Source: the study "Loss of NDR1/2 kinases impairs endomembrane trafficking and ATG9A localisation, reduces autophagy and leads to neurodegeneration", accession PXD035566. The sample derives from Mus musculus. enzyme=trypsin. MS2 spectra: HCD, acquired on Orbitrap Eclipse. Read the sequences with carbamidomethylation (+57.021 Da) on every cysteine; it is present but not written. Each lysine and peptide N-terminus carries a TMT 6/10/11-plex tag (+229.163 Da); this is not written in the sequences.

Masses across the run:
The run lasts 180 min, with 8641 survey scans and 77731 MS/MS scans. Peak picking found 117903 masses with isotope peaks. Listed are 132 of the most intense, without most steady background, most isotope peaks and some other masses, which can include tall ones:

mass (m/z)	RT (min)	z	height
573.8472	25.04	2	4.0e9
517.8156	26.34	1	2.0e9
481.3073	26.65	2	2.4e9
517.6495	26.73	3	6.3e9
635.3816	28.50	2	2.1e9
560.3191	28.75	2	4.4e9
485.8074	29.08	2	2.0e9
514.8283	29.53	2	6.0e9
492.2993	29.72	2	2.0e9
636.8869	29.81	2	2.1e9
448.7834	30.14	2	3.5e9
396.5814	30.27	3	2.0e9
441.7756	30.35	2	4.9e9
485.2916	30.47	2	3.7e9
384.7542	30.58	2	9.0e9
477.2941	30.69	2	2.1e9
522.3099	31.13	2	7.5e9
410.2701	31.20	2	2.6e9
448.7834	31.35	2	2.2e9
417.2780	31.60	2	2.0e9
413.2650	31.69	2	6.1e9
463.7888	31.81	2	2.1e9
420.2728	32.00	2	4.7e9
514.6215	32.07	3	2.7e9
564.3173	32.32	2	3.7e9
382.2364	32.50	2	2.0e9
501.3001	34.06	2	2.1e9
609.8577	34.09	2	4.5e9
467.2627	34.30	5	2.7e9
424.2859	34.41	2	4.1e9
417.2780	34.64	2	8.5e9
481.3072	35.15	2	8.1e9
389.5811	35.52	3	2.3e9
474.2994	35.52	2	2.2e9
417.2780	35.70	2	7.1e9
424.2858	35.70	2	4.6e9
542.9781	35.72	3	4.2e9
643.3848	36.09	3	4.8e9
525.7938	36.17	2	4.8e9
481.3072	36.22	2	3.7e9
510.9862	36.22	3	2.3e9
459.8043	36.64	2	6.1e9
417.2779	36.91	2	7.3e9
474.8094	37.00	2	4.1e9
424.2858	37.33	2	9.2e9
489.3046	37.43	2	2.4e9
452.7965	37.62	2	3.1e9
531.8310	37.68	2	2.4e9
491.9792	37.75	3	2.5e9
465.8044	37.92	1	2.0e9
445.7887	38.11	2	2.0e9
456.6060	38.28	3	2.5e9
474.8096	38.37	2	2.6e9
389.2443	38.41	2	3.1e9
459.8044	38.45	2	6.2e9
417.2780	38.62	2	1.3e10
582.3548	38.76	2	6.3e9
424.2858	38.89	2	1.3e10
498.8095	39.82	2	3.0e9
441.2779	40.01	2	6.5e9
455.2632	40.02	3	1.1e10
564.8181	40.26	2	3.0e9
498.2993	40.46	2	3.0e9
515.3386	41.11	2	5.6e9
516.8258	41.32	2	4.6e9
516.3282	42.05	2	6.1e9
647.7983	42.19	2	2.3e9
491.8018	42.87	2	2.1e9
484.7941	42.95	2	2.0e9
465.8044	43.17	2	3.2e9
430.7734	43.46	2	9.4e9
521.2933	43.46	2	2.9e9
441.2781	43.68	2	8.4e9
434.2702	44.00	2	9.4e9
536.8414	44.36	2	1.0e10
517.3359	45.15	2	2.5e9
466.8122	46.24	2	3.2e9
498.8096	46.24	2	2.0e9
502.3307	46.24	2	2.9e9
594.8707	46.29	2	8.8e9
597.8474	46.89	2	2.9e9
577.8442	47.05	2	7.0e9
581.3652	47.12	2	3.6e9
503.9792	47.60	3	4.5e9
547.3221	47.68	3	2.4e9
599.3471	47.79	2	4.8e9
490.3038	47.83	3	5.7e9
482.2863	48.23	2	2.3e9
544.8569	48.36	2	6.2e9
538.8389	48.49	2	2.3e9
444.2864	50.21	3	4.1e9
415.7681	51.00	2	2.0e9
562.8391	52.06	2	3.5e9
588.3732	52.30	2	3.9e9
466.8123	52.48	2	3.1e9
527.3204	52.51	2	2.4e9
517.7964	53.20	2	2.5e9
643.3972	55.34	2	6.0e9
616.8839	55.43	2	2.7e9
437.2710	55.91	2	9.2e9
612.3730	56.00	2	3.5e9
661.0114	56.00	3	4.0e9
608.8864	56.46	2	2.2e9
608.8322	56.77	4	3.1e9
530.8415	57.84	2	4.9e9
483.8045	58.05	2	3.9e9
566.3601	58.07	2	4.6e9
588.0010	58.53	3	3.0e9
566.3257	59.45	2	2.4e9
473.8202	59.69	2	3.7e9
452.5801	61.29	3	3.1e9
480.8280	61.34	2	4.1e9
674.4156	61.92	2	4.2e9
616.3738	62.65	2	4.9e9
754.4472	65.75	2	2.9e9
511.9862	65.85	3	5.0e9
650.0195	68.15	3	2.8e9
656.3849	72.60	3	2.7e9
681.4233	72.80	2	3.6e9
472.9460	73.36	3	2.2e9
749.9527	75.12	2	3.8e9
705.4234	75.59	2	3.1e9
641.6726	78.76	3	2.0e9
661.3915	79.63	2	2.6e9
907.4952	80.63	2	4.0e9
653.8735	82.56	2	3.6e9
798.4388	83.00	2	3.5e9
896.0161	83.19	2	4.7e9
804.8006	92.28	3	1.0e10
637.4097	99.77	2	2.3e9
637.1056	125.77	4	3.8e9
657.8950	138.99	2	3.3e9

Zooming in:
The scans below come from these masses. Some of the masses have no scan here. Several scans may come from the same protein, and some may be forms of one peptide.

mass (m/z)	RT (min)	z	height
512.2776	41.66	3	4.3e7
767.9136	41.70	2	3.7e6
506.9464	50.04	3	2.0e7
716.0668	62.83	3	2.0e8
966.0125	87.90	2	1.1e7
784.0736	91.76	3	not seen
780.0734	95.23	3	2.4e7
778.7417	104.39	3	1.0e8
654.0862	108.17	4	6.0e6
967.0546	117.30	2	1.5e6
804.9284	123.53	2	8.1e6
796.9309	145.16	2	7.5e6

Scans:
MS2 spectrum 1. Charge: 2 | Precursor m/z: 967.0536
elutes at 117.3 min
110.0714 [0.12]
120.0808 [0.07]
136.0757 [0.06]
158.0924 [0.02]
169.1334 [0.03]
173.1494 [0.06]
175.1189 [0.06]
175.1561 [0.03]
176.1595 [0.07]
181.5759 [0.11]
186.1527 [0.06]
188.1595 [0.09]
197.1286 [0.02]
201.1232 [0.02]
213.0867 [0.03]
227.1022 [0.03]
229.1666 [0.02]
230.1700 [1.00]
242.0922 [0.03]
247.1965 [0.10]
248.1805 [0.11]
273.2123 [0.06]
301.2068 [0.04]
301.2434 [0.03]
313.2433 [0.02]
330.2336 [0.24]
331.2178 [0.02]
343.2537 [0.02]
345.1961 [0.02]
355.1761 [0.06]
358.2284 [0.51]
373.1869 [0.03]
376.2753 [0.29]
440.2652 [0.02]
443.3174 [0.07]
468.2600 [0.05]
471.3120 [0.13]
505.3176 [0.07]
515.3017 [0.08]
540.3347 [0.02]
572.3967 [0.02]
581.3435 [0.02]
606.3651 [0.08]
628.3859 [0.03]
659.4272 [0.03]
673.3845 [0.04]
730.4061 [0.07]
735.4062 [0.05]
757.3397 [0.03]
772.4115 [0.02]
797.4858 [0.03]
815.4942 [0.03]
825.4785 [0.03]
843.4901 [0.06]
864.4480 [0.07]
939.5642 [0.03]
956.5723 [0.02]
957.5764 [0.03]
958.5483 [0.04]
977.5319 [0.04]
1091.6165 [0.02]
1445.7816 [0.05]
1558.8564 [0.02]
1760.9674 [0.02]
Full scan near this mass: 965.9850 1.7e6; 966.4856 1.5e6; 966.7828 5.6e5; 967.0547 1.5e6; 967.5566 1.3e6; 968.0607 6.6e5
Candidate sequences: {"QLW(+15.99)GLLIEETEK": "90%"}
From: Spectrin beta chain, non-erythrocytic 1 (Sptbn1, Q62261)
Peak assignments:
110.0714 [0.12] = unknown
120.0808 [0.07] = unknown
136.0757 [0.06] = unknown
158.0924 [0.02] = unknown
169.1334 [0.03] = unknown
173.1494 [0.06] = unknown
175.1189 [0.06] = unknown
175.1561 [0.03] = unknown
176.1595 [0.07] = unknown
181.5759 [0.11] = unknown
186.1527 [0.06] = unknown
188.1595 [0.09] = unknown
197.1286 [0.02] = unknown
201.1232 [0.02] = unknown
213.0867 [0.03] = unknown
227.1022 [0.03] = unknown
229.1666 [0.02] = unknown
230.1700 [1.00] = intact tag
242.0922 [0.03] = unknown
247.1965 [0.10] = unknown
248.1805 [0.11] = unknown
273.2123 [0.06] = unknown
301.2068 [0.04] = unknown
301.2434 [0.03] = unknown
313.2433 [0.02] = unknown
330.2336 [0.24] = a1
331.2178 [0.02] = unknown
343.2537 [0.02] = unknown
345.1961 [0.02] = unknown
355.1761 [0.06] = unknown
358.2284 [0.51] = b1
373.1869 [0.03] = internal-LW(+15.99)G
376.2753 [0.29] = y1
440.2652 [0.02] = unknown
443.3174 [0.07] = a2
468.2600 [0.05] = unknown
471.3120 [0.13] = b2
505.3176 [0.07] = y2
515.3017 [0.08] = unknown
540.3347 [0.02] = unknown
572.3967 [0.02] = unknown
581.3435 [0.02] = unknown
606.3651 [0.08] = y3
628.3859 [0.03] = unknown
659.4272 [0.03] = unknown
673.3845 [0.04] = b3
730.4061 [0.07] = b4
735.4062 [0.05] = y4
757.3397 [0.03] = unknown
772.4115 [0.02] = unknown
797.4858 [0.03] = unknown
815.4942 [0.03] = a5
825.4785 [0.03] = b5-H2O
843.4901 [0.06] = b5
864.4480 [0.07] = y5
939.5642 [0.03] = unknown
956.5723 [0.02] = b6
957.5764 [0.03] = unknown
958.5483 [0.04] = p-NH3++
977.5319 [0.04] = y6
1091.6165 [0.02] = unknown
1445.7816 [0.05] = unknown
1558.8564 [0.02] = y11-NH3
1760.9674 [0.02] = unknown

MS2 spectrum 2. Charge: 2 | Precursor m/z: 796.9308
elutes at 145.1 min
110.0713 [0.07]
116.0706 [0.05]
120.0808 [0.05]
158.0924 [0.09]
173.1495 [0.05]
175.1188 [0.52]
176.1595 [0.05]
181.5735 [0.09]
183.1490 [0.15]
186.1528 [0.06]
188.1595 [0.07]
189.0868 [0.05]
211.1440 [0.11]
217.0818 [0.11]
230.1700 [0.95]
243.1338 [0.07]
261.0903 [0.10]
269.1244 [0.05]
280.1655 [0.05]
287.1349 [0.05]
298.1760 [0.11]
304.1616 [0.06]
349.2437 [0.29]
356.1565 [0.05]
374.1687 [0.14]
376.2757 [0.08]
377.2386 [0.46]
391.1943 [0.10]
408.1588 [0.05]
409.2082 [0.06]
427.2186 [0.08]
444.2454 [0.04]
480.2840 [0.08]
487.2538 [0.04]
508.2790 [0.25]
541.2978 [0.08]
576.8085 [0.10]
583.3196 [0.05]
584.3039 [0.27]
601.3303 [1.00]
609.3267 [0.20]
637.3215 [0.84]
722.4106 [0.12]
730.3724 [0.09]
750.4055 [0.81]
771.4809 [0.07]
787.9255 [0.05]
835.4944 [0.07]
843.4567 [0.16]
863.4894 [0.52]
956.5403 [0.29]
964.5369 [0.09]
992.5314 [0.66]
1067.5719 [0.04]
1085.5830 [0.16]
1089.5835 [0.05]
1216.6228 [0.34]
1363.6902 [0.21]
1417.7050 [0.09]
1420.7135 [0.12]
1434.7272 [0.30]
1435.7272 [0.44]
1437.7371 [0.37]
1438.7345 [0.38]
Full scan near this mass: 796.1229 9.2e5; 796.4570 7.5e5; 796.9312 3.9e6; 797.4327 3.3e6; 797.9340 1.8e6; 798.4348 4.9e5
Candidate sequences: {"FMELLEPLSER": "99%"}
From: Spectrin beta chain, non-erythrocytic 1 (Sptbn1, Q62261)
Peak assignments:
110.0713 [0.07] = unknown
116.0706 [0.05] = unknown
120.0808 [0.05] = F immonium
158.0924 [0.09] = y1-NH3
173.1495 [0.05] = unknown
175.1188 [0.52] = y1
176.1595 [0.05] = unknown
181.5735 [0.09] = unknown
183.1490 [0.15] = internal-PL-CO
186.1528 [0.06] = unknown
188.1595 [0.07] = unknown
189.0868 [0.05] = internal-SE-CO
211.1440 [0.11] = internal-PL
217.0818 [0.11] = internal-SE
230.1700 [0.95] = intact tag
243.1338 [0.07] = internal-EL
261.0903 [0.10] = internal-ME
269.1244 [0.05] = unknown
280.1655 [0.05] = internal-PLS-H2O
287.1349 [0.05] = y2-NH3
298.1760 [0.11] = internal-PLS
304.1616 [0.06] = y2
349.2437 [0.29] = a1
356.1565 [0.05] = unknown
374.1687 [0.14] = y3-NH3
376.2757 [0.08] = unknown
377.2386 [0.46] = b1
391.1943 [0.10] = y3
408.1588 [0.05] = unknown
409.2082 [0.06] = unknown
427.2186 [0.08] = internal-EPLS
444.2454 [0.04] = unknown
480.2840 [0.08] = a2
487.2538 [0.04] = y4-NH3
508.2790 [0.25] = b2
541.2978 [0.08] = unknown
576.8085 [0.10] = unknown
583.3196 [0.05] = y5-H2O
584.3039 [0.27] = y5-NH3
601.3303 [1.00] = y5
609.3267 [0.20] = a3
637.3215 [0.84] = b3
722.4106 [0.12] = a4
730.3724 [0.09] = y6
750.4055 [0.81] = b4
771.4809 [0.07] = unknown
787.9255 [0.05] = p-H2O++
835.4944 [0.07] = a5
843.4567 [0.16] = y7
863.4894 [0.52] = b5
956.5403 [0.29] = y8
964.5369 [0.09] = a6
992.5314 [0.66] = b6
1067.5719 [0.04] = y9-H2O
1085.5830 [0.16] = y9
1089.5835 [0.05] = b7
1216.6228 [0.34] = y10
1363.6902 [0.21] = unknown
1417.7050 [0.09] = unknown
1420.7135 [0.12] = unknown
1434.7272 [0.30] = unknown
1435.7272 [0.44] = unknown
1437.7371 [0.37] = unknown
1438.7345 [0.38] = unknown

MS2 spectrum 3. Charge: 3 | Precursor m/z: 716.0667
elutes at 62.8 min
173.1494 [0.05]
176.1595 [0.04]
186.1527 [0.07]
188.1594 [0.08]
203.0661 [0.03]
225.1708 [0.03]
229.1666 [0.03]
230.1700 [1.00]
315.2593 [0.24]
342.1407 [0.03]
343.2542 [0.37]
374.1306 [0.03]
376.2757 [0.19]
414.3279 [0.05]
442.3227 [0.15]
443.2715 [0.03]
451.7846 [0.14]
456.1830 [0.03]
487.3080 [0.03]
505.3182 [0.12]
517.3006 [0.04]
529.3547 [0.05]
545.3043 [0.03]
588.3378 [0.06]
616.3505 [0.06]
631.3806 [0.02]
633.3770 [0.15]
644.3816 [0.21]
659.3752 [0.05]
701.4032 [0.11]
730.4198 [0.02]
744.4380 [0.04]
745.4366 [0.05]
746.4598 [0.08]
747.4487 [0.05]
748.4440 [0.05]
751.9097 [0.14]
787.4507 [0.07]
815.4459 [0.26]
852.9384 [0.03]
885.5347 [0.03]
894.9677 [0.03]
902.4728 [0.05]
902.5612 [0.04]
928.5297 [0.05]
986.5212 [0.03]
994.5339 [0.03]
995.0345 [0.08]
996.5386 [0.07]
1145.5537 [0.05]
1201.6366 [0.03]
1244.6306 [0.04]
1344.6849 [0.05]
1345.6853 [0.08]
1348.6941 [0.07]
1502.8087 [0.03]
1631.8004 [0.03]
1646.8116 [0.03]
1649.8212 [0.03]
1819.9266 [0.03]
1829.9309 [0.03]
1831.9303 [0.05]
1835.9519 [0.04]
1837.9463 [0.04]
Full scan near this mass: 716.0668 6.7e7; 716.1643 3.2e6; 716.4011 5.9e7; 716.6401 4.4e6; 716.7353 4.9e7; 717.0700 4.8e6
Candidate sequences: {"LVSDGNINSDRIQEK": "99%"}
From: Spectrin beta chain, non-erythrocytic 1 (Sptbn1, Q62261)
Peak assignments:
173.1494 [0.05] = unknown
176.1595 [0.04] = unknown
186.1527 [0.07] = unknown
188.1594 [0.08] = unknown
203.0661 [0.03] = internal-SD
225.1708 [0.03] = unknown
229.1666 [0.03] = unknown
230.1700 [1.00] = intact tag
315.2593 [0.24] = a1
342.1407 [0.03] = unknown
343.2542 [0.37] = b1
374.1306 [0.03] = internal-SDGN
376.2757 [0.19] = y1
414.3279 [0.05] = a2
442.3227 [0.15] = b2
443.2715 [0.03] = y5-NH3++
451.7846 [0.14] = y5++
456.1830 [0.03] = unknown
487.3080 [0.03] = y2-H2O
505.3182 [0.12] = y2
517.3006 [0.04] = unknown
529.3547 [0.05] = b3
545.3043 [0.03] = unknown
588.3378 [0.06] = unknown
616.3505 [0.06] = y3-NH3
631.3806 [0.02] = unknown
633.3770 [0.15] = y3
644.3816 [0.21] = b4
659.3752 [0.05] = unknown
701.4032 [0.11] = b5
730.4198 [0.02] = unknown
744.4380 [0.04] = unknown
745.4366 [0.05] = unknown
746.4598 [0.08] = y4
747.4487 [0.05] = unknown
748.4440 [0.05] = unknown
751.9097 [0.14] = y11++
787.4507 [0.07] = a6
815.4459 [0.26] = b6
852.9384 [0.03] = y13++
885.5347 [0.03] = y5-NH3
894.9677 [0.03] = unknown
902.4728 [0.05] = y14++
902.5612 [0.04] = y5
928.5297 [0.05] = b7
986.5212 [0.03] = unknown
994.5339 [0.03] = unknown
995.0345 [0.08] = unknown
996.5386 [0.07] = unknown
1145.5537 [0.05] = unknown
1201.6366 [0.03] = y8-NH3
1244.6306 [0.04] = b10
1344.6849 [0.05] = unknown
1345.6853 [0.08] = unknown
1348.6941 [0.07] = unknown
1502.8087 [0.03] = y11
1631.8004 [0.03] = unknown
1646.8116 [0.03] = unknown
1649.8212 [0.03] = unknown
1819.9266 [0.03] = unknown
1829.9309 [0.03] = unknown
1831.9303 [0.05] = unknown
1835.9519 [0.04] = unknown
1837.9463 [0.04] = unknown

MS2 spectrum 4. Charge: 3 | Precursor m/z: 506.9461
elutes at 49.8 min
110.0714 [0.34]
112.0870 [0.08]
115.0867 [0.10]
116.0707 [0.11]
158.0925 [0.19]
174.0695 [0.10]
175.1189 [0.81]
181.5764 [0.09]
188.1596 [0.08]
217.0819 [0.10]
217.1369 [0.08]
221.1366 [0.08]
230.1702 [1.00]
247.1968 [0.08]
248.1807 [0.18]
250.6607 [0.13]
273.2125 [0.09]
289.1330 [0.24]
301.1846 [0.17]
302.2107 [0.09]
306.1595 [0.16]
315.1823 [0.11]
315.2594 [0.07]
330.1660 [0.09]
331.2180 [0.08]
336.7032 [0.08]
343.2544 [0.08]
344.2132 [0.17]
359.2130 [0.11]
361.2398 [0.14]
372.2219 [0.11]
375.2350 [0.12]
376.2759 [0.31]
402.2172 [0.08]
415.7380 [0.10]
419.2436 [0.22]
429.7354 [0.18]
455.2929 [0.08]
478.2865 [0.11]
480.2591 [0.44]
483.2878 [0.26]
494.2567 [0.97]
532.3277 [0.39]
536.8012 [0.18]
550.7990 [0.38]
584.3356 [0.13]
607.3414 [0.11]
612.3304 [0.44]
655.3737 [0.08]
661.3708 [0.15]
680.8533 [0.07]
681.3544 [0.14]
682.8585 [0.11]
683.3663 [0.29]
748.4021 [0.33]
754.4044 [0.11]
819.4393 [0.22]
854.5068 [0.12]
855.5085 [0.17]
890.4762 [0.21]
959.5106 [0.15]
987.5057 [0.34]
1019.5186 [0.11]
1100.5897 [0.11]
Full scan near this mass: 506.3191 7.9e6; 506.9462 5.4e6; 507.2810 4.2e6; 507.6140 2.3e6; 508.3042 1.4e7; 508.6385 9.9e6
Candidate sequences: {"NREAASELLMR": "99%"}
From: Spectrin beta chain, non-erythrocytic 1 (Sptbn1, Q62261)
Peak assignments:
110.0714 [0.34] = unknown
112.0870 [0.08] = R-NH3 immonium
115.0867 [0.10] = unknown
116.0707 [0.11] = unknown
158.0925 [0.19] = y1-NH3
174.0695 [0.10] = unknown
175.1189 [0.81] = y1
181.5764 [0.09] = unknown
188.1596 [0.08] = unknown
217.0819 [0.10] = internal-SE
217.1369 [0.08] = unknown
221.1366 [0.08] = unknown
230.1702 [1.00] = intact tag
247.1968 [0.08] = unknown
248.1807 [0.18] = unknown
250.6607 [0.13] = b2++
273.2125 [0.09] = unknown
289.1330 [0.24] = y2-NH3
301.1846 [0.17] = unknown
302.2107 [0.09] = unknown
306.1595 [0.16] = y2
315.1823 [0.11] = b3++
315.2594 [0.07] = unknown
330.1660 [0.09] = internal-SEL
331.2180 [0.08] = unknown
336.7032 [0.08] = unknown
343.2544 [0.08] = unknown
344.2132 [0.17] = b1
359.2130 [0.11] = unknown
361.2398 [0.14] = unknown
372.2219 [0.11] = unknown
375.2350 [0.12] = unknown
376.2759 [0.31] = unknown
402.2172 [0.08] = y3-NH3
415.7380 [0.10] = unknown
419.2436 [0.22] = y3
429.7354 [0.18] = b6++
455.2929 [0.08] = unknown
478.2865 [0.11] = unknown
480.2591 [0.44] = unknown
483.2878 [0.26] = b2-NH3
494.2567 [0.97] = b7++
532.3277 [0.39] = y4
536.8012 [0.18] = unknown
550.7990 [0.38] = b8++
584.3356 [0.13] = unknown
607.3414 [0.11] = b9++
612.3304 [0.44] = b3-NH3
655.3737 [0.08] = unknown
661.3708 [0.15] = y5
680.8533 [0.07] = unknown
681.3544 [0.14] = unknown
682.8585 [0.11] = unknown
683.3663 [0.29] = b4-NH3
748.4021 [0.33] = y6
754.4044 [0.11] = b5-NH3
819.4393 [0.22] = y7
854.5068 [0.12] = unknown
855.5085 [0.17] = unknown
890.4762 [0.21] = y8
959.5106 [0.15] = a7
987.5057 [0.34] = b7
1019.5186 [0.11] = y9
1100.5897 [0.11] = b8

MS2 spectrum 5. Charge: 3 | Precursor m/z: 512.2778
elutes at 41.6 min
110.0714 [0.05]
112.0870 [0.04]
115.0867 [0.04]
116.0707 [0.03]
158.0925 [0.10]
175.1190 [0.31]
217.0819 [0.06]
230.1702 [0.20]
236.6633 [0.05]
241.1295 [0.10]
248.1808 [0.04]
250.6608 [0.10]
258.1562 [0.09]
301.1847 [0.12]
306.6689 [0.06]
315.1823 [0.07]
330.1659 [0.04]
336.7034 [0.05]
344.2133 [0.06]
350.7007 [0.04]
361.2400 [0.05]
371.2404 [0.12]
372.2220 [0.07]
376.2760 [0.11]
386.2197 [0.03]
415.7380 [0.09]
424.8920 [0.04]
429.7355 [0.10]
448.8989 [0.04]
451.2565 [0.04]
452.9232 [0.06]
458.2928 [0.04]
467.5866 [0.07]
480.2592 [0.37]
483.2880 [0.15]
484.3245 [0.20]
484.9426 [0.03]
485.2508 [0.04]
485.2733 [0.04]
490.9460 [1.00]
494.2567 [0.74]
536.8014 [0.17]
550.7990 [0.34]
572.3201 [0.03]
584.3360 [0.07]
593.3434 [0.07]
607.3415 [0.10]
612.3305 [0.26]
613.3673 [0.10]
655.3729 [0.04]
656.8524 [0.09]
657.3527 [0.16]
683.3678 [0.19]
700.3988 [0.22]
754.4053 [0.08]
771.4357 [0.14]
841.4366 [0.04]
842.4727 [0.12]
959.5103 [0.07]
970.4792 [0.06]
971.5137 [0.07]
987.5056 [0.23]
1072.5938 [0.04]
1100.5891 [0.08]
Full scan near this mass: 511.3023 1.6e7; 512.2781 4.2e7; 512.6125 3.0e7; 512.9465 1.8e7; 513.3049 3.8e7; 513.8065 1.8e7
Compared with scan 4, this peptide measures about 16.00 Da heavier. Shared peaks include that scan's b3++, b6++, b7, b7++, b8, b8++, b9++ and y1.
Candidate sequences: {"NREAASELLM(+15.99)R": "99%"}
From: Spectrin beta chain, non-erythrocytic 1 (Sptbn1, Q62261)
Peak assignments:
110.0714 [0.05] = unknown
112.0870 [0.04] = R-NH3 immonium
115.0867 [0.04] = unknown
116.0707 [0.03] = unknown
158.0925 [0.10] = y1-NH3
175.1190 [0.31] = y1
217.0819 [0.06] = internal-SE
230.1702 [0.20] = intact tag
236.6633 [0.05] = unknown
241.1295 [0.10] = unknown
248.1808 [0.04] = unknown
250.6608 [0.10] = b2++
258.1562 [0.09] = y2-CH4SO
301.1847 [0.12] = unknown
306.6689 [0.06] = b3-NH3++
315.1823 [0.07] = b3++
330.1659 [0.04] = internal-SEL
336.7034 [0.05] = unknown
344.2133 [0.06] = b1
350.7007 [0.04] = b4++
361.2400 [0.05] = unknown
371.2404 [0.12] = y3-CH4SO
372.2220 [0.07] = unknown
376.2760 [0.11] = unknown
386.2197 [0.03] = b5++
415.7380 [0.09] = unknown
424.8920 [0.04] = unknown
429.7355 [0.10] = b6++
448.8989 [0.04] = unknown
451.2565 [0.04] = unknown
452.9232 [0.06] = unknown
458.2928 [0.04] = unknown
467.5866 [0.07] = unknown
480.2592 [0.37] = unknown
483.2880 [0.15] = b2-NH3
484.3245 [0.20] = y4-CH4SO
484.9426 [0.03] = unknown
485.2508 [0.04] = b7-H2O++
485.2733 [0.04] = unknown
490.9460 [1.00] = p-CH4SO+++
494.2567 [0.74] = b7++
536.8014 [0.17] = unknown
550.7990 [0.34] = b8++
572.3201 [0.03] = unknown
584.3360 [0.07] = unknown
593.3434 [0.07] = unknown
607.3415 [0.10] = b9++
612.3305 [0.26] = b3-NH3
613.3673 [0.10] = y5-CH4SO
655.3729 [0.04] = unknown
656.8524 [0.09] = unknown
657.3527 [0.16] = unknown
683.3678 [0.19] = b4-NH3
700.3988 [0.22] = b4
754.4053 [0.08] = b5-NH3
771.4357 [0.14] = b5
841.4366 [0.04] = b6-NH3
842.4727 [0.12] = y8-CH4SO
959.5103 [0.07] = a7
970.4792 [0.06] = b7-NH3
971.5137 [0.07] = y9-CH4SO
987.5056 [0.23] = b7
1072.5938 [0.04] = a8
1100.5891 [0.08] = b8

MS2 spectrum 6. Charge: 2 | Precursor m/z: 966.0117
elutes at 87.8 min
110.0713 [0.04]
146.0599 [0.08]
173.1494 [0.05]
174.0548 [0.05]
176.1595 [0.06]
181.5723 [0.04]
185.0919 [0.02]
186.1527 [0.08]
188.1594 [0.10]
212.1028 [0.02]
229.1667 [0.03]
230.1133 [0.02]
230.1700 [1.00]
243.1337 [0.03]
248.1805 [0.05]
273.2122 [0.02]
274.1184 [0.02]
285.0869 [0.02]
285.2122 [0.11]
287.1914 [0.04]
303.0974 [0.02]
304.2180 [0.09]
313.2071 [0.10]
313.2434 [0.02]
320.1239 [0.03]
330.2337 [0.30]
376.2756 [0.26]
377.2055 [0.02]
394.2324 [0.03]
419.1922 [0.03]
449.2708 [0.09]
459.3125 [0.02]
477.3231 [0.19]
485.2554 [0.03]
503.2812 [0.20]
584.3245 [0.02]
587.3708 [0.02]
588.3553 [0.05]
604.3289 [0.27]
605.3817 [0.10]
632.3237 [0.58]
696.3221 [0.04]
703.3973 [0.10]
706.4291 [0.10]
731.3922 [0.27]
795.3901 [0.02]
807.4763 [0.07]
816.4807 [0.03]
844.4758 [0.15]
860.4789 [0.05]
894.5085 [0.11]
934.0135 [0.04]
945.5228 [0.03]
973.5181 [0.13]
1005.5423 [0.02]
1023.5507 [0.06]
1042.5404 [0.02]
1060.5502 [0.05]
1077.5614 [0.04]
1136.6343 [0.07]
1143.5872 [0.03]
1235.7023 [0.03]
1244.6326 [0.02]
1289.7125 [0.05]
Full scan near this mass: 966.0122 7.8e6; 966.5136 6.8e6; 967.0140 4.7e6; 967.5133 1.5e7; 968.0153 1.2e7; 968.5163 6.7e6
Candidate sequences: {"M(+15.99)W(+3.99)EVLESTTQTK": "90%"}
From: Spectrin beta chain, non-erythrocytic 1 (Sptbn1, Q62261)
Peak assignments:
110.0713 [0.04] = unknown
146.0599 [0.08] = unknown
173.1494 [0.05] = unknown
174.0548 [0.05] = unknown
176.1595 [0.06] = unknown
181.5723 [0.04] = unknown
185.0919 [0.02] = unknown
186.1527 [0.08] = unknown
188.1594 [0.10] = unknown
212.1028 [0.02] = unknown
229.1667 [0.03] = unknown
230.1133 [0.02] = unknown
230.1700 [1.00] = intact tag
243.1337 [0.03] = unknown
248.1805 [0.05] = unknown
273.2122 [0.02] = unknown
274.1184 [0.02] = unknown
285.0869 [0.02] = unknown
285.2122 [0.11] = unknown
287.1914 [0.04] = unknown
303.0974 [0.02] = unknown
304.2180 [0.09] = unknown
313.2071 [0.10] = unknown
313.2434 [0.02] = unknown
320.1239 [0.03] = unknown
330.2337 [0.30] = unknown
376.2756 [0.26] = y1
377.2055 [0.02] = b1
394.2324 [0.03] = unknown
419.1922 [0.03] = internal-W(+3.99)EV
449.2708 [0.09] = unknown
459.3125 [0.02] = y2-H2O
477.3231 [0.19] = y2
485.2554 [0.03] = unknown
503.2812 [0.20] = b2-CH4SO
584.3245 [0.02] = unknown
587.3708 [0.02] = y3-H2O
588.3553 [0.05] = y3-NH3
604.3289 [0.27] = unknown
605.3817 [0.10] = y3
632.3237 [0.58] = b3-CH4SO
696.3221 [0.04] = b3
703.3973 [0.10] = unknown
706.4291 [0.10] = y4
731.3922 [0.27] = b4-CH4SO
795.3901 [0.02] = b4
807.4763 [0.07] = y5
816.4807 [0.03] = unknown
844.4758 [0.15] = b5-CH4SO
860.4789 [0.05] = unknown
894.5085 [0.11] = y6
934.0135 [0.04] = p-CH4SO++
945.5228 [0.03] = unknown
973.5181 [0.13] = b6-CH4SO
1005.5423 [0.02] = y7-H2O
1023.5507 [0.06] = y7
1042.5404 [0.02] = unknown
1060.5502 [0.05] = b7-CH4SO
1077.5614 [0.04] = unknown
1136.6343 [0.07] = y8
1143.5872 [0.03] = unknown
1235.7023 [0.03] = y9
1244.6326 [0.02] = unknown
1289.7125 [0.05] = unknown

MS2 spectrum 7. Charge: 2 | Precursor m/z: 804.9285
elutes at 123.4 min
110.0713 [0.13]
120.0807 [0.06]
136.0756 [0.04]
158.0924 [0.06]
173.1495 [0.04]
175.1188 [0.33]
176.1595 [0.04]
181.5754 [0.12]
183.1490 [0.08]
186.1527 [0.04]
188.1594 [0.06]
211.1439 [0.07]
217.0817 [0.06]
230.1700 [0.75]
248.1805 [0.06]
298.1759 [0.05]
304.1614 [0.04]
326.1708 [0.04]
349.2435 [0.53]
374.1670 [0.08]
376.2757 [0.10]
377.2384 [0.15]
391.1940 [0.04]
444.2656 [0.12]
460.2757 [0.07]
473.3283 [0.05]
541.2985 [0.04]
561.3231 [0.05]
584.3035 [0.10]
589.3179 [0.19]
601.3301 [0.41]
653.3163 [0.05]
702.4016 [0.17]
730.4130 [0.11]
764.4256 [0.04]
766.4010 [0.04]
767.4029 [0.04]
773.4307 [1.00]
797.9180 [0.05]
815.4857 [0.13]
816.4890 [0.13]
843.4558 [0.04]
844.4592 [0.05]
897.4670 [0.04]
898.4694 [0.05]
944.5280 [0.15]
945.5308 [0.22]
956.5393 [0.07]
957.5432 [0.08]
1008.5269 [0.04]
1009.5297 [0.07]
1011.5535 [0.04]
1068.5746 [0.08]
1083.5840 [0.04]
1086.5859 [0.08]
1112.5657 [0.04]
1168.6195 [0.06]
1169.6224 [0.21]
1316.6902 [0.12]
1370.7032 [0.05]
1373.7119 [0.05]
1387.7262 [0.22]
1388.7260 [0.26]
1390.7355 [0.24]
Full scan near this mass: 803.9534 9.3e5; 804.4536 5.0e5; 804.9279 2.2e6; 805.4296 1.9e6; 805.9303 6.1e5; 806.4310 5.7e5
Relative to scan 2, this peptide measures about 16.00 Da heavier. Shared peaks include that scan's b1, y1, y2, y3, y5, y7 and y8. Shifted by that mass: that scan's b3 to 653.3163, b4 to 766.4010, b6 to 1008.5269.
Candidate sequences: {"FM(+15.99)ELLEPLSER": "99%"}
From: Spectrin beta chain, non-erythrocytic 1 (Sptbn1, Q62261)
Peak assignments:
110.0713 [0.13] = unknown
120.0807 [0.06] = F immonium
136.0756 [0.04] = unknown
158.0924 [0.06] = y1-NH3
173.1495 [0.04] = unknown
175.1188 [0.33] = y1
176.1595 [0.04] = unknown
181.5754 [0.12] = unknown
183.1490 [0.08] = unknown
186.1527 [0.04] = unknown
188.1594 [0.06] = unknown
211.1439 [0.07] = unknown
217.0817 [0.06] = unknown
230.1700 [0.75] = intact tag
248.1805 [0.06] = unknown
298.1759 [0.05] = internal-PLS
304.1614 [0.04] = y2
326.1708 [0.04] = unknown
349.2435 [0.53] = a1
374.1670 [0.08] = y3-NH3
376.2757 [0.10] = unknown
377.2384 [0.15] = b1
391.1940 [0.04] = y3
444.2656 [0.12] = unknown
460.2757 [0.07] = b2-CH4SO
473.3283 [0.05] = unknown
541.2985 [0.04] = unknown
561.3231 [0.05] = unknown
584.3035 [0.10] = y5-NH3
589.3179 [0.19] = b3-CH4SO
601.3301 [0.41] = y5
653.3163 [0.05] = b3
702.4016 [0.17] = b4-CH4SO
730.4130 [0.11] = unknown
764.4256 [0.04] = unknown
766.4010 [0.04] = b4
767.4029 [0.04] = unknown
773.4307 [1.00] = unknown
797.9180 [0.05] = unknown
815.4857 [0.13] = b5-CH4SO
816.4890 [0.13] = b5-CH4SO isotope
843.4558 [0.04] = y7
844.4592 [0.05] = unknown
897.4670 [0.04] = unknown
898.4694 [0.05] = unknown
944.5280 [0.15] = b6-CH4SO
945.5308 [0.22] = unknown
956.5393 [0.07] = y8
957.5432 [0.08] = y8 isotope
1008.5269 [0.04] = b6
1009.5297 [0.07] = unknown
1011.5535 [0.04] = unknown
1068.5746 [0.08] = unknown
1083.5840 [0.04] = unknown
1086.5859 [0.08] = unknown
1112.5657 [0.04] = unknown
1168.6195 [0.06] = y10-CH4SO
1169.6224 [0.21] = unknown
1316.6902 [0.12] = unknown
1370.7032 [0.05] = unknown
1373.7119 [0.05] = unknown
1387.7262 [0.22] = unknown
1388.7260 [0.26] = unknown
1390.7355 [0.24] = unknown

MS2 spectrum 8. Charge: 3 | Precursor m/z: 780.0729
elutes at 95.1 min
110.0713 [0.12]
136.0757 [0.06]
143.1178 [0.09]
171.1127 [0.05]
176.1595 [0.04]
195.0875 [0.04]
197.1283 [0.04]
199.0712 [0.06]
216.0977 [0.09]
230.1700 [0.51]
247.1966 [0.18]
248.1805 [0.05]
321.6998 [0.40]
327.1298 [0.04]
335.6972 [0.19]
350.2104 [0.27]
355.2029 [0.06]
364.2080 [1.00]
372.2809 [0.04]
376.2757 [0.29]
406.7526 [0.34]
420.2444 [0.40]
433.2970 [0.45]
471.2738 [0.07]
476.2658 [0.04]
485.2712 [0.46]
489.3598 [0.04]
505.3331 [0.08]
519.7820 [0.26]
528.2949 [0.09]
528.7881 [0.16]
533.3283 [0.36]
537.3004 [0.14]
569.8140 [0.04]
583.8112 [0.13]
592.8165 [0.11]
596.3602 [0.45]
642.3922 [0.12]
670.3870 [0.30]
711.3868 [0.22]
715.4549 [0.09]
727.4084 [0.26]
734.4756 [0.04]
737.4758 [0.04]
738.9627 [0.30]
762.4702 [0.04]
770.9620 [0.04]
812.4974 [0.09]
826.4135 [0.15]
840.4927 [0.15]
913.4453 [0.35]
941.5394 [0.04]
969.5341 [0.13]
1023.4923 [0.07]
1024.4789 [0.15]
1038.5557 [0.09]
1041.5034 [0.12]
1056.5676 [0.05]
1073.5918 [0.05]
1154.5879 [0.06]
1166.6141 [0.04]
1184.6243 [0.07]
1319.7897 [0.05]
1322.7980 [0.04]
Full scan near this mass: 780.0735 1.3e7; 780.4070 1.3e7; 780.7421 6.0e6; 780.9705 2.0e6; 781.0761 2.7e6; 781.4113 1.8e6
Candidate sequences: {"W(+3.99)LHGLESQIQSDDYGK": "90%"}
From: Spectrin beta chain, non-erythrocytic 1 (Sptbn1, Q62261)
Peak assignments:
110.0713 [0.12] = H immonium
136.0757 [0.06] = Y immonium
143.1178 [0.09] = internal-GL-CO
171.1127 [0.05] = internal-GL
176.1595 [0.04] = unknown
195.0875 [0.04] = internal-HG
197.1283 [0.04] = unknown
199.0712 [0.06] = unknown
216.0977 [0.09] = internal-SQ
230.1700 [0.51] = intact tag
247.1966 [0.18] = unknown
248.1805 [0.05] = unknown
321.6998 [0.40] = unknown
327.1298 [0.04] = unknown
335.6972 [0.19] = b3++
350.2104 [0.27] = unknown
355.2029 [0.06] = b4-H2O++
364.2080 [1.00] = b4++
372.2809 [0.04] = unknown
376.2757 [0.29] = y1
406.7526 [0.34] = unknown
420.2444 [0.40] = b1
433.2970 [0.45] = y2
471.2738 [0.07] = unknown
476.2658 [0.04] = b6-H2O++
485.2712 [0.46] = b6++
489.3598 [0.04] = unknown
505.3331 [0.08] = a2
519.7820 [0.26] = b7-H2O++
528.2949 [0.09] = unknown
528.7881 [0.16] = b7++
533.3283 [0.36] = b2
537.3004 [0.14] = unknown
569.8140 [0.04] = unknown
583.8112 [0.13] = b8-H2O++
592.8165 [0.11] = b8++
596.3602 [0.45] = y3
642.3922 [0.12] = a3
670.3870 [0.30] = b3
711.3868 [0.22] = y4
715.4549 [0.09] = unknown
727.4084 [0.26] = b4
734.4756 [0.04] = unknown
737.4758 [0.04] = unknown
738.9627 [0.30] = unknown
762.4702 [0.04] = unknown
770.9620 [0.04] = unknown
812.4974 [0.09] = a5
826.4135 [0.15] = y5
840.4927 [0.15] = b5
913.4453 [0.35] = y6
941.5394 [0.04] = a6
969.5341 [0.13] = b6
1023.4923 [0.07] = y7-H2O
1024.4789 [0.15] = y7-NH3
1038.5557 [0.09] = b7-H2O
1041.5034 [0.12] = y7
1056.5676 [0.05] = b7
1073.5918 [0.05] = unknown
1154.5879 [0.06] = y8
1166.6141 [0.04] = b8-H2O
1184.6243 [0.07] = b8
1319.7897 [0.05] = unknown
1322.7980 [0.04] = unknown

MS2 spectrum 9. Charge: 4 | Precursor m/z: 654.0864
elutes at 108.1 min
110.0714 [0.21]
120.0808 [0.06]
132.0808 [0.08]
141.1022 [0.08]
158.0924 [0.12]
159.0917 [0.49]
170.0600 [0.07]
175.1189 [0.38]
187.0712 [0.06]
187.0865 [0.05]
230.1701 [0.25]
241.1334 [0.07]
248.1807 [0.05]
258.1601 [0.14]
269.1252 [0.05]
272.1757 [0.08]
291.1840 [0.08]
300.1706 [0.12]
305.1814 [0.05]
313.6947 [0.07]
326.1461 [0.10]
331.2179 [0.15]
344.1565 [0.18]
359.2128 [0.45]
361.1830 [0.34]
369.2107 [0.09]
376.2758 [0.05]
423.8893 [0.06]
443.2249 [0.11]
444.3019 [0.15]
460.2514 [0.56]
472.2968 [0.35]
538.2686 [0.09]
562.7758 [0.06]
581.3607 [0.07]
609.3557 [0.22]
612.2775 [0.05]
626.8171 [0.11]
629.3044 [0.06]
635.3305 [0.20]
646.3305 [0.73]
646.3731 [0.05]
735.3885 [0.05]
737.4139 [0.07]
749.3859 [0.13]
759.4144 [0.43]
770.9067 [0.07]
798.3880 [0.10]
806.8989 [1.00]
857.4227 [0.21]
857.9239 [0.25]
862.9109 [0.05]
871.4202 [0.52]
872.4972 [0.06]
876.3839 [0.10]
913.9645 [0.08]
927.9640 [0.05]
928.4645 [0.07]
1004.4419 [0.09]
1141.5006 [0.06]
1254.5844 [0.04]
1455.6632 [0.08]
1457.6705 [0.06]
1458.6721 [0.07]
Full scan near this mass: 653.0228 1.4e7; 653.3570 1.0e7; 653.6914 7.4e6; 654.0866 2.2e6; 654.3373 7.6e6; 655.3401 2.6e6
Candidate sequences: {"EIHQFNRDVEDEILWVGER": "99%"}
From: Spectrin beta chain, non-erythrocytic 1 (Sptbn1, Q62261)
Peak assignments:
110.0714 [0.21] = H immonium
120.0808 [0.06] = F immonium
132.0808 [0.08] = unknown
141.1022 [0.08] = unknown
158.0924 [0.12] = y1-NH3
159.0917 [0.49] = W immonium
170.0600 [0.07] = unknown
175.1189 [0.38] = y1
187.0712 [0.06] = internal-GE
187.0865 [0.05] = unknown
230.1701 [0.25] = intact tag
241.1334 [0.07] = unknown
248.1807 [0.05] = unknown
258.1601 [0.14] = unknown
269.1252 [0.05] = unknown
272.1757 [0.08] = internal-LW-CO
291.1840 [0.08] = unknown
300.1706 [0.12] = internal-LW
305.1814 [0.05] = b3++
313.6947 [0.07] = unknown
326.1461 [0.10] = unknown
331.2179 [0.15] = a1
344.1565 [0.18] = y3-NH3
359.2128 [0.45] = b1
361.1830 [0.34] = y3
369.2107 [0.09] = b4++
376.2758 [0.05] = unknown
423.8893 [0.06] = b8+++
443.2249 [0.11] = y4-NH3
444.3019 [0.15] = a2
460.2514 [0.56] = y4
472.2968 [0.35] = b2
538.2686 [0.09] = b11+++
562.7758 [0.06] = unknown
581.3607 [0.07] = a3
609.3557 [0.22] = b3
612.2775 [0.05] = unknown
626.8171 [0.11] = b8-NH3++
629.3044 [0.06] = y5-NH3
635.3305 [0.20] = b8++
646.3305 [0.73] = y5
646.3731 [0.05] = unknown
735.3885 [0.05] = unknown
737.4139 [0.07] = b4
749.3859 [0.13] = b10++
759.4144 [0.43] = y6
770.9067 [0.07] = unknown
798.3880 [0.10] = b11-NH3++
806.8989 [1.00] = b11++
857.4227 [0.21] = unknown
857.9239 [0.25] = unknown
862.9109 [0.05] = b12-NH3++
871.4202 [0.52] = b12++
872.4972 [0.06] = y7
876.3839 [0.10] = unknown
913.9645 [0.08] = unknown
927.9640 [0.05] = b13++
928.4645 [0.07] = b13++ isotope
1004.4419 [0.09] = unknown
1141.5006 [0.06] = unknown
1254.5844 [0.04] = unknown
1455.6632 [0.08] = unknown
1457.6705 [0.06] = unknown
1458.6721 [0.07] = unknown

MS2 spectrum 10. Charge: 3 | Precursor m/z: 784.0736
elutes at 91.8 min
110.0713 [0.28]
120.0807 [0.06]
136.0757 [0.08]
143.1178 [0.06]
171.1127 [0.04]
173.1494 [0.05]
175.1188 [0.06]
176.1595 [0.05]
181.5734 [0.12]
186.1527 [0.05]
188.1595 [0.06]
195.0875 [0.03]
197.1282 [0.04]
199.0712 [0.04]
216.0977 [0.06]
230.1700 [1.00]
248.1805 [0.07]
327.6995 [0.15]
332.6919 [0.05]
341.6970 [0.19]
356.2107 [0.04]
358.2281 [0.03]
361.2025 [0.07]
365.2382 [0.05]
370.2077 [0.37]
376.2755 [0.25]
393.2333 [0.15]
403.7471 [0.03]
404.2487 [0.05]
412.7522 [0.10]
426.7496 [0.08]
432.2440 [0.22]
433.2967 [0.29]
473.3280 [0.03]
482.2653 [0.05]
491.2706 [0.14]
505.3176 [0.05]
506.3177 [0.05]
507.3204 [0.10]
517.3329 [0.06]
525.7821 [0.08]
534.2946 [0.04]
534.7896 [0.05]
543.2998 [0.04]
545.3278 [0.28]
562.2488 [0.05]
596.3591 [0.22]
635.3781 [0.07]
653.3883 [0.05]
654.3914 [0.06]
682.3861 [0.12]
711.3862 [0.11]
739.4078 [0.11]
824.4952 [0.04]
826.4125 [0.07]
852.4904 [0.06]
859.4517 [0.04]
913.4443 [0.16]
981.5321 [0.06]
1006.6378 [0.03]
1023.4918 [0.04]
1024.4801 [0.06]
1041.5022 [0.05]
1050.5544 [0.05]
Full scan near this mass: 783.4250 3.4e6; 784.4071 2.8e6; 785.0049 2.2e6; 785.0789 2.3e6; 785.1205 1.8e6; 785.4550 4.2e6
Relative to scan 8, the neutral mass is about 12.00 Da heavier. The peaks in common include that scan's y1, y2, y3, y4, y5, y6 and y7. Shifted by that mass, divided by the ion's charge: that scan's b1 to 432.2440, b2 to 545.3278, b3 to 682.3861, b3++ to 341.6970, b4 to 739.4078.
Candidate sequences: {"W(+15.99)LHGLESQIQSDDYGK": "90%"}
From: Spectrin beta chain, non-erythrocytic 1 (Sptbn1, Q62261)
Peak assignments:
110.0713 [0.28] = H immonium
120.0807 [0.06] = unknown
136.0757 [0.08] = Y immonium
143.1178 [0.06] = internal-GL-CO
171.1127 [0.04] = internal-GL
173.1494 [0.05] = unknown
175.1188 [0.06] = unknown
176.1595 [0.05] = unknown
181.5734 [0.12] = unknown
186.1527 [0.05] = unknown
188.1595 [0.06] = unknown
195.0875 [0.03] = internal-HG
197.1282 [0.04] = unknown
199.0712 [0.04] = unknown
216.0977 [0.06] = internal-SQ
230.1700 [1.00] = intact tag
248.1805 [0.07] = unknown
327.6995 [0.15] = unknown
332.6919 [0.05] = b3-H2O++
341.6970 [0.19] = b3++
356.2107 [0.04] = unknown
358.2281 [0.03] = unknown
361.2025 [0.07] = b4-H2O++
365.2382 [0.05] = unknown
370.2077 [0.37] = b4++
376.2755 [0.25] = y1
393.2333 [0.15] = unknown
403.7471 [0.03] = unknown
404.2487 [0.05] = a1
412.7522 [0.10] = unknown
426.7496 [0.08] = b5++
432.2440 [0.22] = b1
433.2967 [0.29] = y2
473.3280 [0.03] = unknown
482.2653 [0.05] = b6-H2O++
491.2706 [0.14] = b6++
505.3176 [0.05] = unknown
506.3177 [0.05] = unknown
507.3204 [0.10] = unknown
517.3329 [0.06] = a2
525.7821 [0.08] = b7-H2O++
534.2946 [0.04] = unknown
534.7896 [0.05] = b7++
543.2998 [0.04] = unknown
545.3278 [0.28] = b2
562.2488 [0.05] = unknown
596.3591 [0.22] = y3
635.3781 [0.07] = unknown
653.3883 [0.05] = unknown
654.3914 [0.06] = a3
682.3861 [0.12] = b3
711.3862 [0.11] = y4
739.4078 [0.11] = b4
824.4952 [0.04] = a5
826.4125 [0.07] = y5
852.4904 [0.06] = b5
859.4517 [0.04] = unknown
913.4443 [0.16] = y6
981.5321 [0.06] = b6
1006.6378 [0.03] = unknown
1023.4918 [0.04] = y7-H2O
1024.4801 [0.06] = y7-NH3
1041.5022 [0.05] = y7
1050.5544 [0.05] = b7-H2O

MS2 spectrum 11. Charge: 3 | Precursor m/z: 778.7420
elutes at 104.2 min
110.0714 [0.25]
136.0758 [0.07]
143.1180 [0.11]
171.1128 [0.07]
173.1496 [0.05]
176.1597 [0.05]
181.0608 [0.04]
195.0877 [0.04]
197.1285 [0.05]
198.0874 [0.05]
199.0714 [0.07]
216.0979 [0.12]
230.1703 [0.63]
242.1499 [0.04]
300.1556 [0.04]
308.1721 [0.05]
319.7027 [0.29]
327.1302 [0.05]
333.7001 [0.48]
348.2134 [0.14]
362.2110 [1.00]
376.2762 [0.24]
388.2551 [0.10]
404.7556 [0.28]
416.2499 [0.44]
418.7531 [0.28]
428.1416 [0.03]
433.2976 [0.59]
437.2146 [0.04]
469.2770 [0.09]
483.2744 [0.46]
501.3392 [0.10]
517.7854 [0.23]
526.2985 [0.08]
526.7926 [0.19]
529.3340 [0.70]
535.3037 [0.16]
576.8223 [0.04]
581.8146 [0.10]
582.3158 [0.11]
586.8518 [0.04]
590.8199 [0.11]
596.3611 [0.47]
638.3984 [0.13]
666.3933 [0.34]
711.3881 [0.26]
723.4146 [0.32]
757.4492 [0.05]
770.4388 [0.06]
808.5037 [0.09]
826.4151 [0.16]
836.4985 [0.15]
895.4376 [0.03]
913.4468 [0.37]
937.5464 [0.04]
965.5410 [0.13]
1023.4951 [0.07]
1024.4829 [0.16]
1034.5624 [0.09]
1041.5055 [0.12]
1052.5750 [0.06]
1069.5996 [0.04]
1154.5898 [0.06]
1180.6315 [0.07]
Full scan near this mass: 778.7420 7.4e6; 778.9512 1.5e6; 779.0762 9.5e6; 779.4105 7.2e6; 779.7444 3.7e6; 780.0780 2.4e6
Relative to scan 8, the neutral mass is about 3.99 Da lighter. Recurring here: that scan's y1, y2, y3, y4, y5, y6, y7 and y8. Shifted by that mass, divided by the ion's charge: scan 8's b1 to 416.2499, b2 to 529.3340, b3 to 666.3933, b3++ to 333.7001, b4 to 723.4146.
Candidate sequences: {"WLHGLESQIQSDDYGK": "99%"}
From: Spectrin beta chain, non-erythrocytic 1 (Sptbn1, Q62261)
Peak assignments:
110.0714 [0.25] = H immonium
136.0758 [0.07] = Y immonium
143.1180 [0.11] = internal-GL-CO
171.1128 [0.07] = internal-GL
173.1496 [0.05] = unknown
176.1597 [0.05] = unknown
181.0608 [0.04] = unknown
195.0877 [0.04] = internal-HG
197.1285 [0.05] = unknown
198.0874 [0.05] = internal-SQ-H2O
199.0714 [0.07] = unknown
216.0979 [0.12] = internal-SQ
230.1703 [0.63] = intact tag
242.1499 [0.04] = internal-QI
300.1556 [0.04] = internal-GLE
308.1721 [0.05] = internal-LHG
319.7027 [0.29] = unknown
327.1302 [0.05] = unknown
333.7001 [0.48] = b3++
348.2134 [0.14] = unknown
362.2110 [1.00] = b4++
376.2762 [0.24] = y1
388.2551 [0.10] = a1
404.7556 [0.28] = unknown
416.2499 [0.44] = b1
418.7531 [0.28] = b5++
428.1416 [0.03] = unknown
433.2976 [0.59] = y2
437.2146 [0.04] = internal-HGLE
469.2770 [0.09] = unknown
483.2744 [0.46] = b6++
501.3392 [0.10] = a2
517.7854 [0.23] = b7-H2O++
526.2985 [0.08] = unknown
526.7926 [0.19] = b7++
529.3340 [0.70] = b2
535.3037 [0.16] = unknown
576.8223 [0.04] = unknown
581.8146 [0.10] = b8-H2O++
582.3158 [0.11] = b8-H2O++ isotope
586.8518 [0.04] = unknown
590.8199 [0.11] = b8++
596.3611 [0.47] = y3
638.3984 [0.13] = a3
666.3933 [0.34] = b3
711.3881 [0.26] = y4
723.4146 [0.32] = b4
757.4492 [0.05] = unknown
770.4388 [0.06] = unknown
808.5037 [0.09] = a5
826.4151 [0.16] = y5
836.4985 [0.15] = b5
895.4376 [0.03] = y6-H2O
913.4468 [0.37] = y6
937.5464 [0.04] = a6
965.5410 [0.13] = b6
1023.4951 [0.07] = y7-H2O
1024.4829 [0.16] = y7-NH3
1034.5624 [0.09] = b7-H2O
1041.5055 [0.12] = y7
1052.5750 [0.06] = b7
1069.5996 [0.04] = unknown
1154.5898 [0.06] = y8
1180.6315 [0.07] = b8

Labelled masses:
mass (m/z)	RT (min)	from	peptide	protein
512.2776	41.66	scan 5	NREAASELLM(+15.99)R	Sptbn1
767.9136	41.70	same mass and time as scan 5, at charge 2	NREAASELLM(+15.99)R	Sptbn1
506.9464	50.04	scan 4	NREAASELLMR	Sptbn1
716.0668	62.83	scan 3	LVSDGNINSDRIQEK	Sptbn1
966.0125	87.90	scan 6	M(+15.99)W(+3.99)EVLESTTQTK	Sptbn1
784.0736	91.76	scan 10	W(+15.99)LHGLESQIQSDDYGK	Sptbn1
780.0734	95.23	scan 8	W(+3.99)LHGLESQIQSDDYGK	Sptbn1
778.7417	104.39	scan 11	WLHGLESQIQSDDYGK	Sptbn1
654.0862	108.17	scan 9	EIHQFNRDVEDEILWVGER	Sptbn1
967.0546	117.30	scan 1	QLW(+15.99)GLLIEETEK	Sptbn1
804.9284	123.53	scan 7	FM(+15.99)ELLEPLSER	Sptbn1
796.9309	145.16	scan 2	FMELLEPLSER	Sptbn1

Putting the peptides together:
- Scans 1, 2, 3, 4, 5, 6, 7, 8, 9, 10 and 11: 7 peptides of Spectrin beta chain, non-erythrocytic 1 (Sptbn1, Q62261). These scans cover residues 1235-1249, 1260-1270, 1361-1372, 1395-1410, 1467-1477, 1486-1504 and 1572-1583 of its 2363 residues.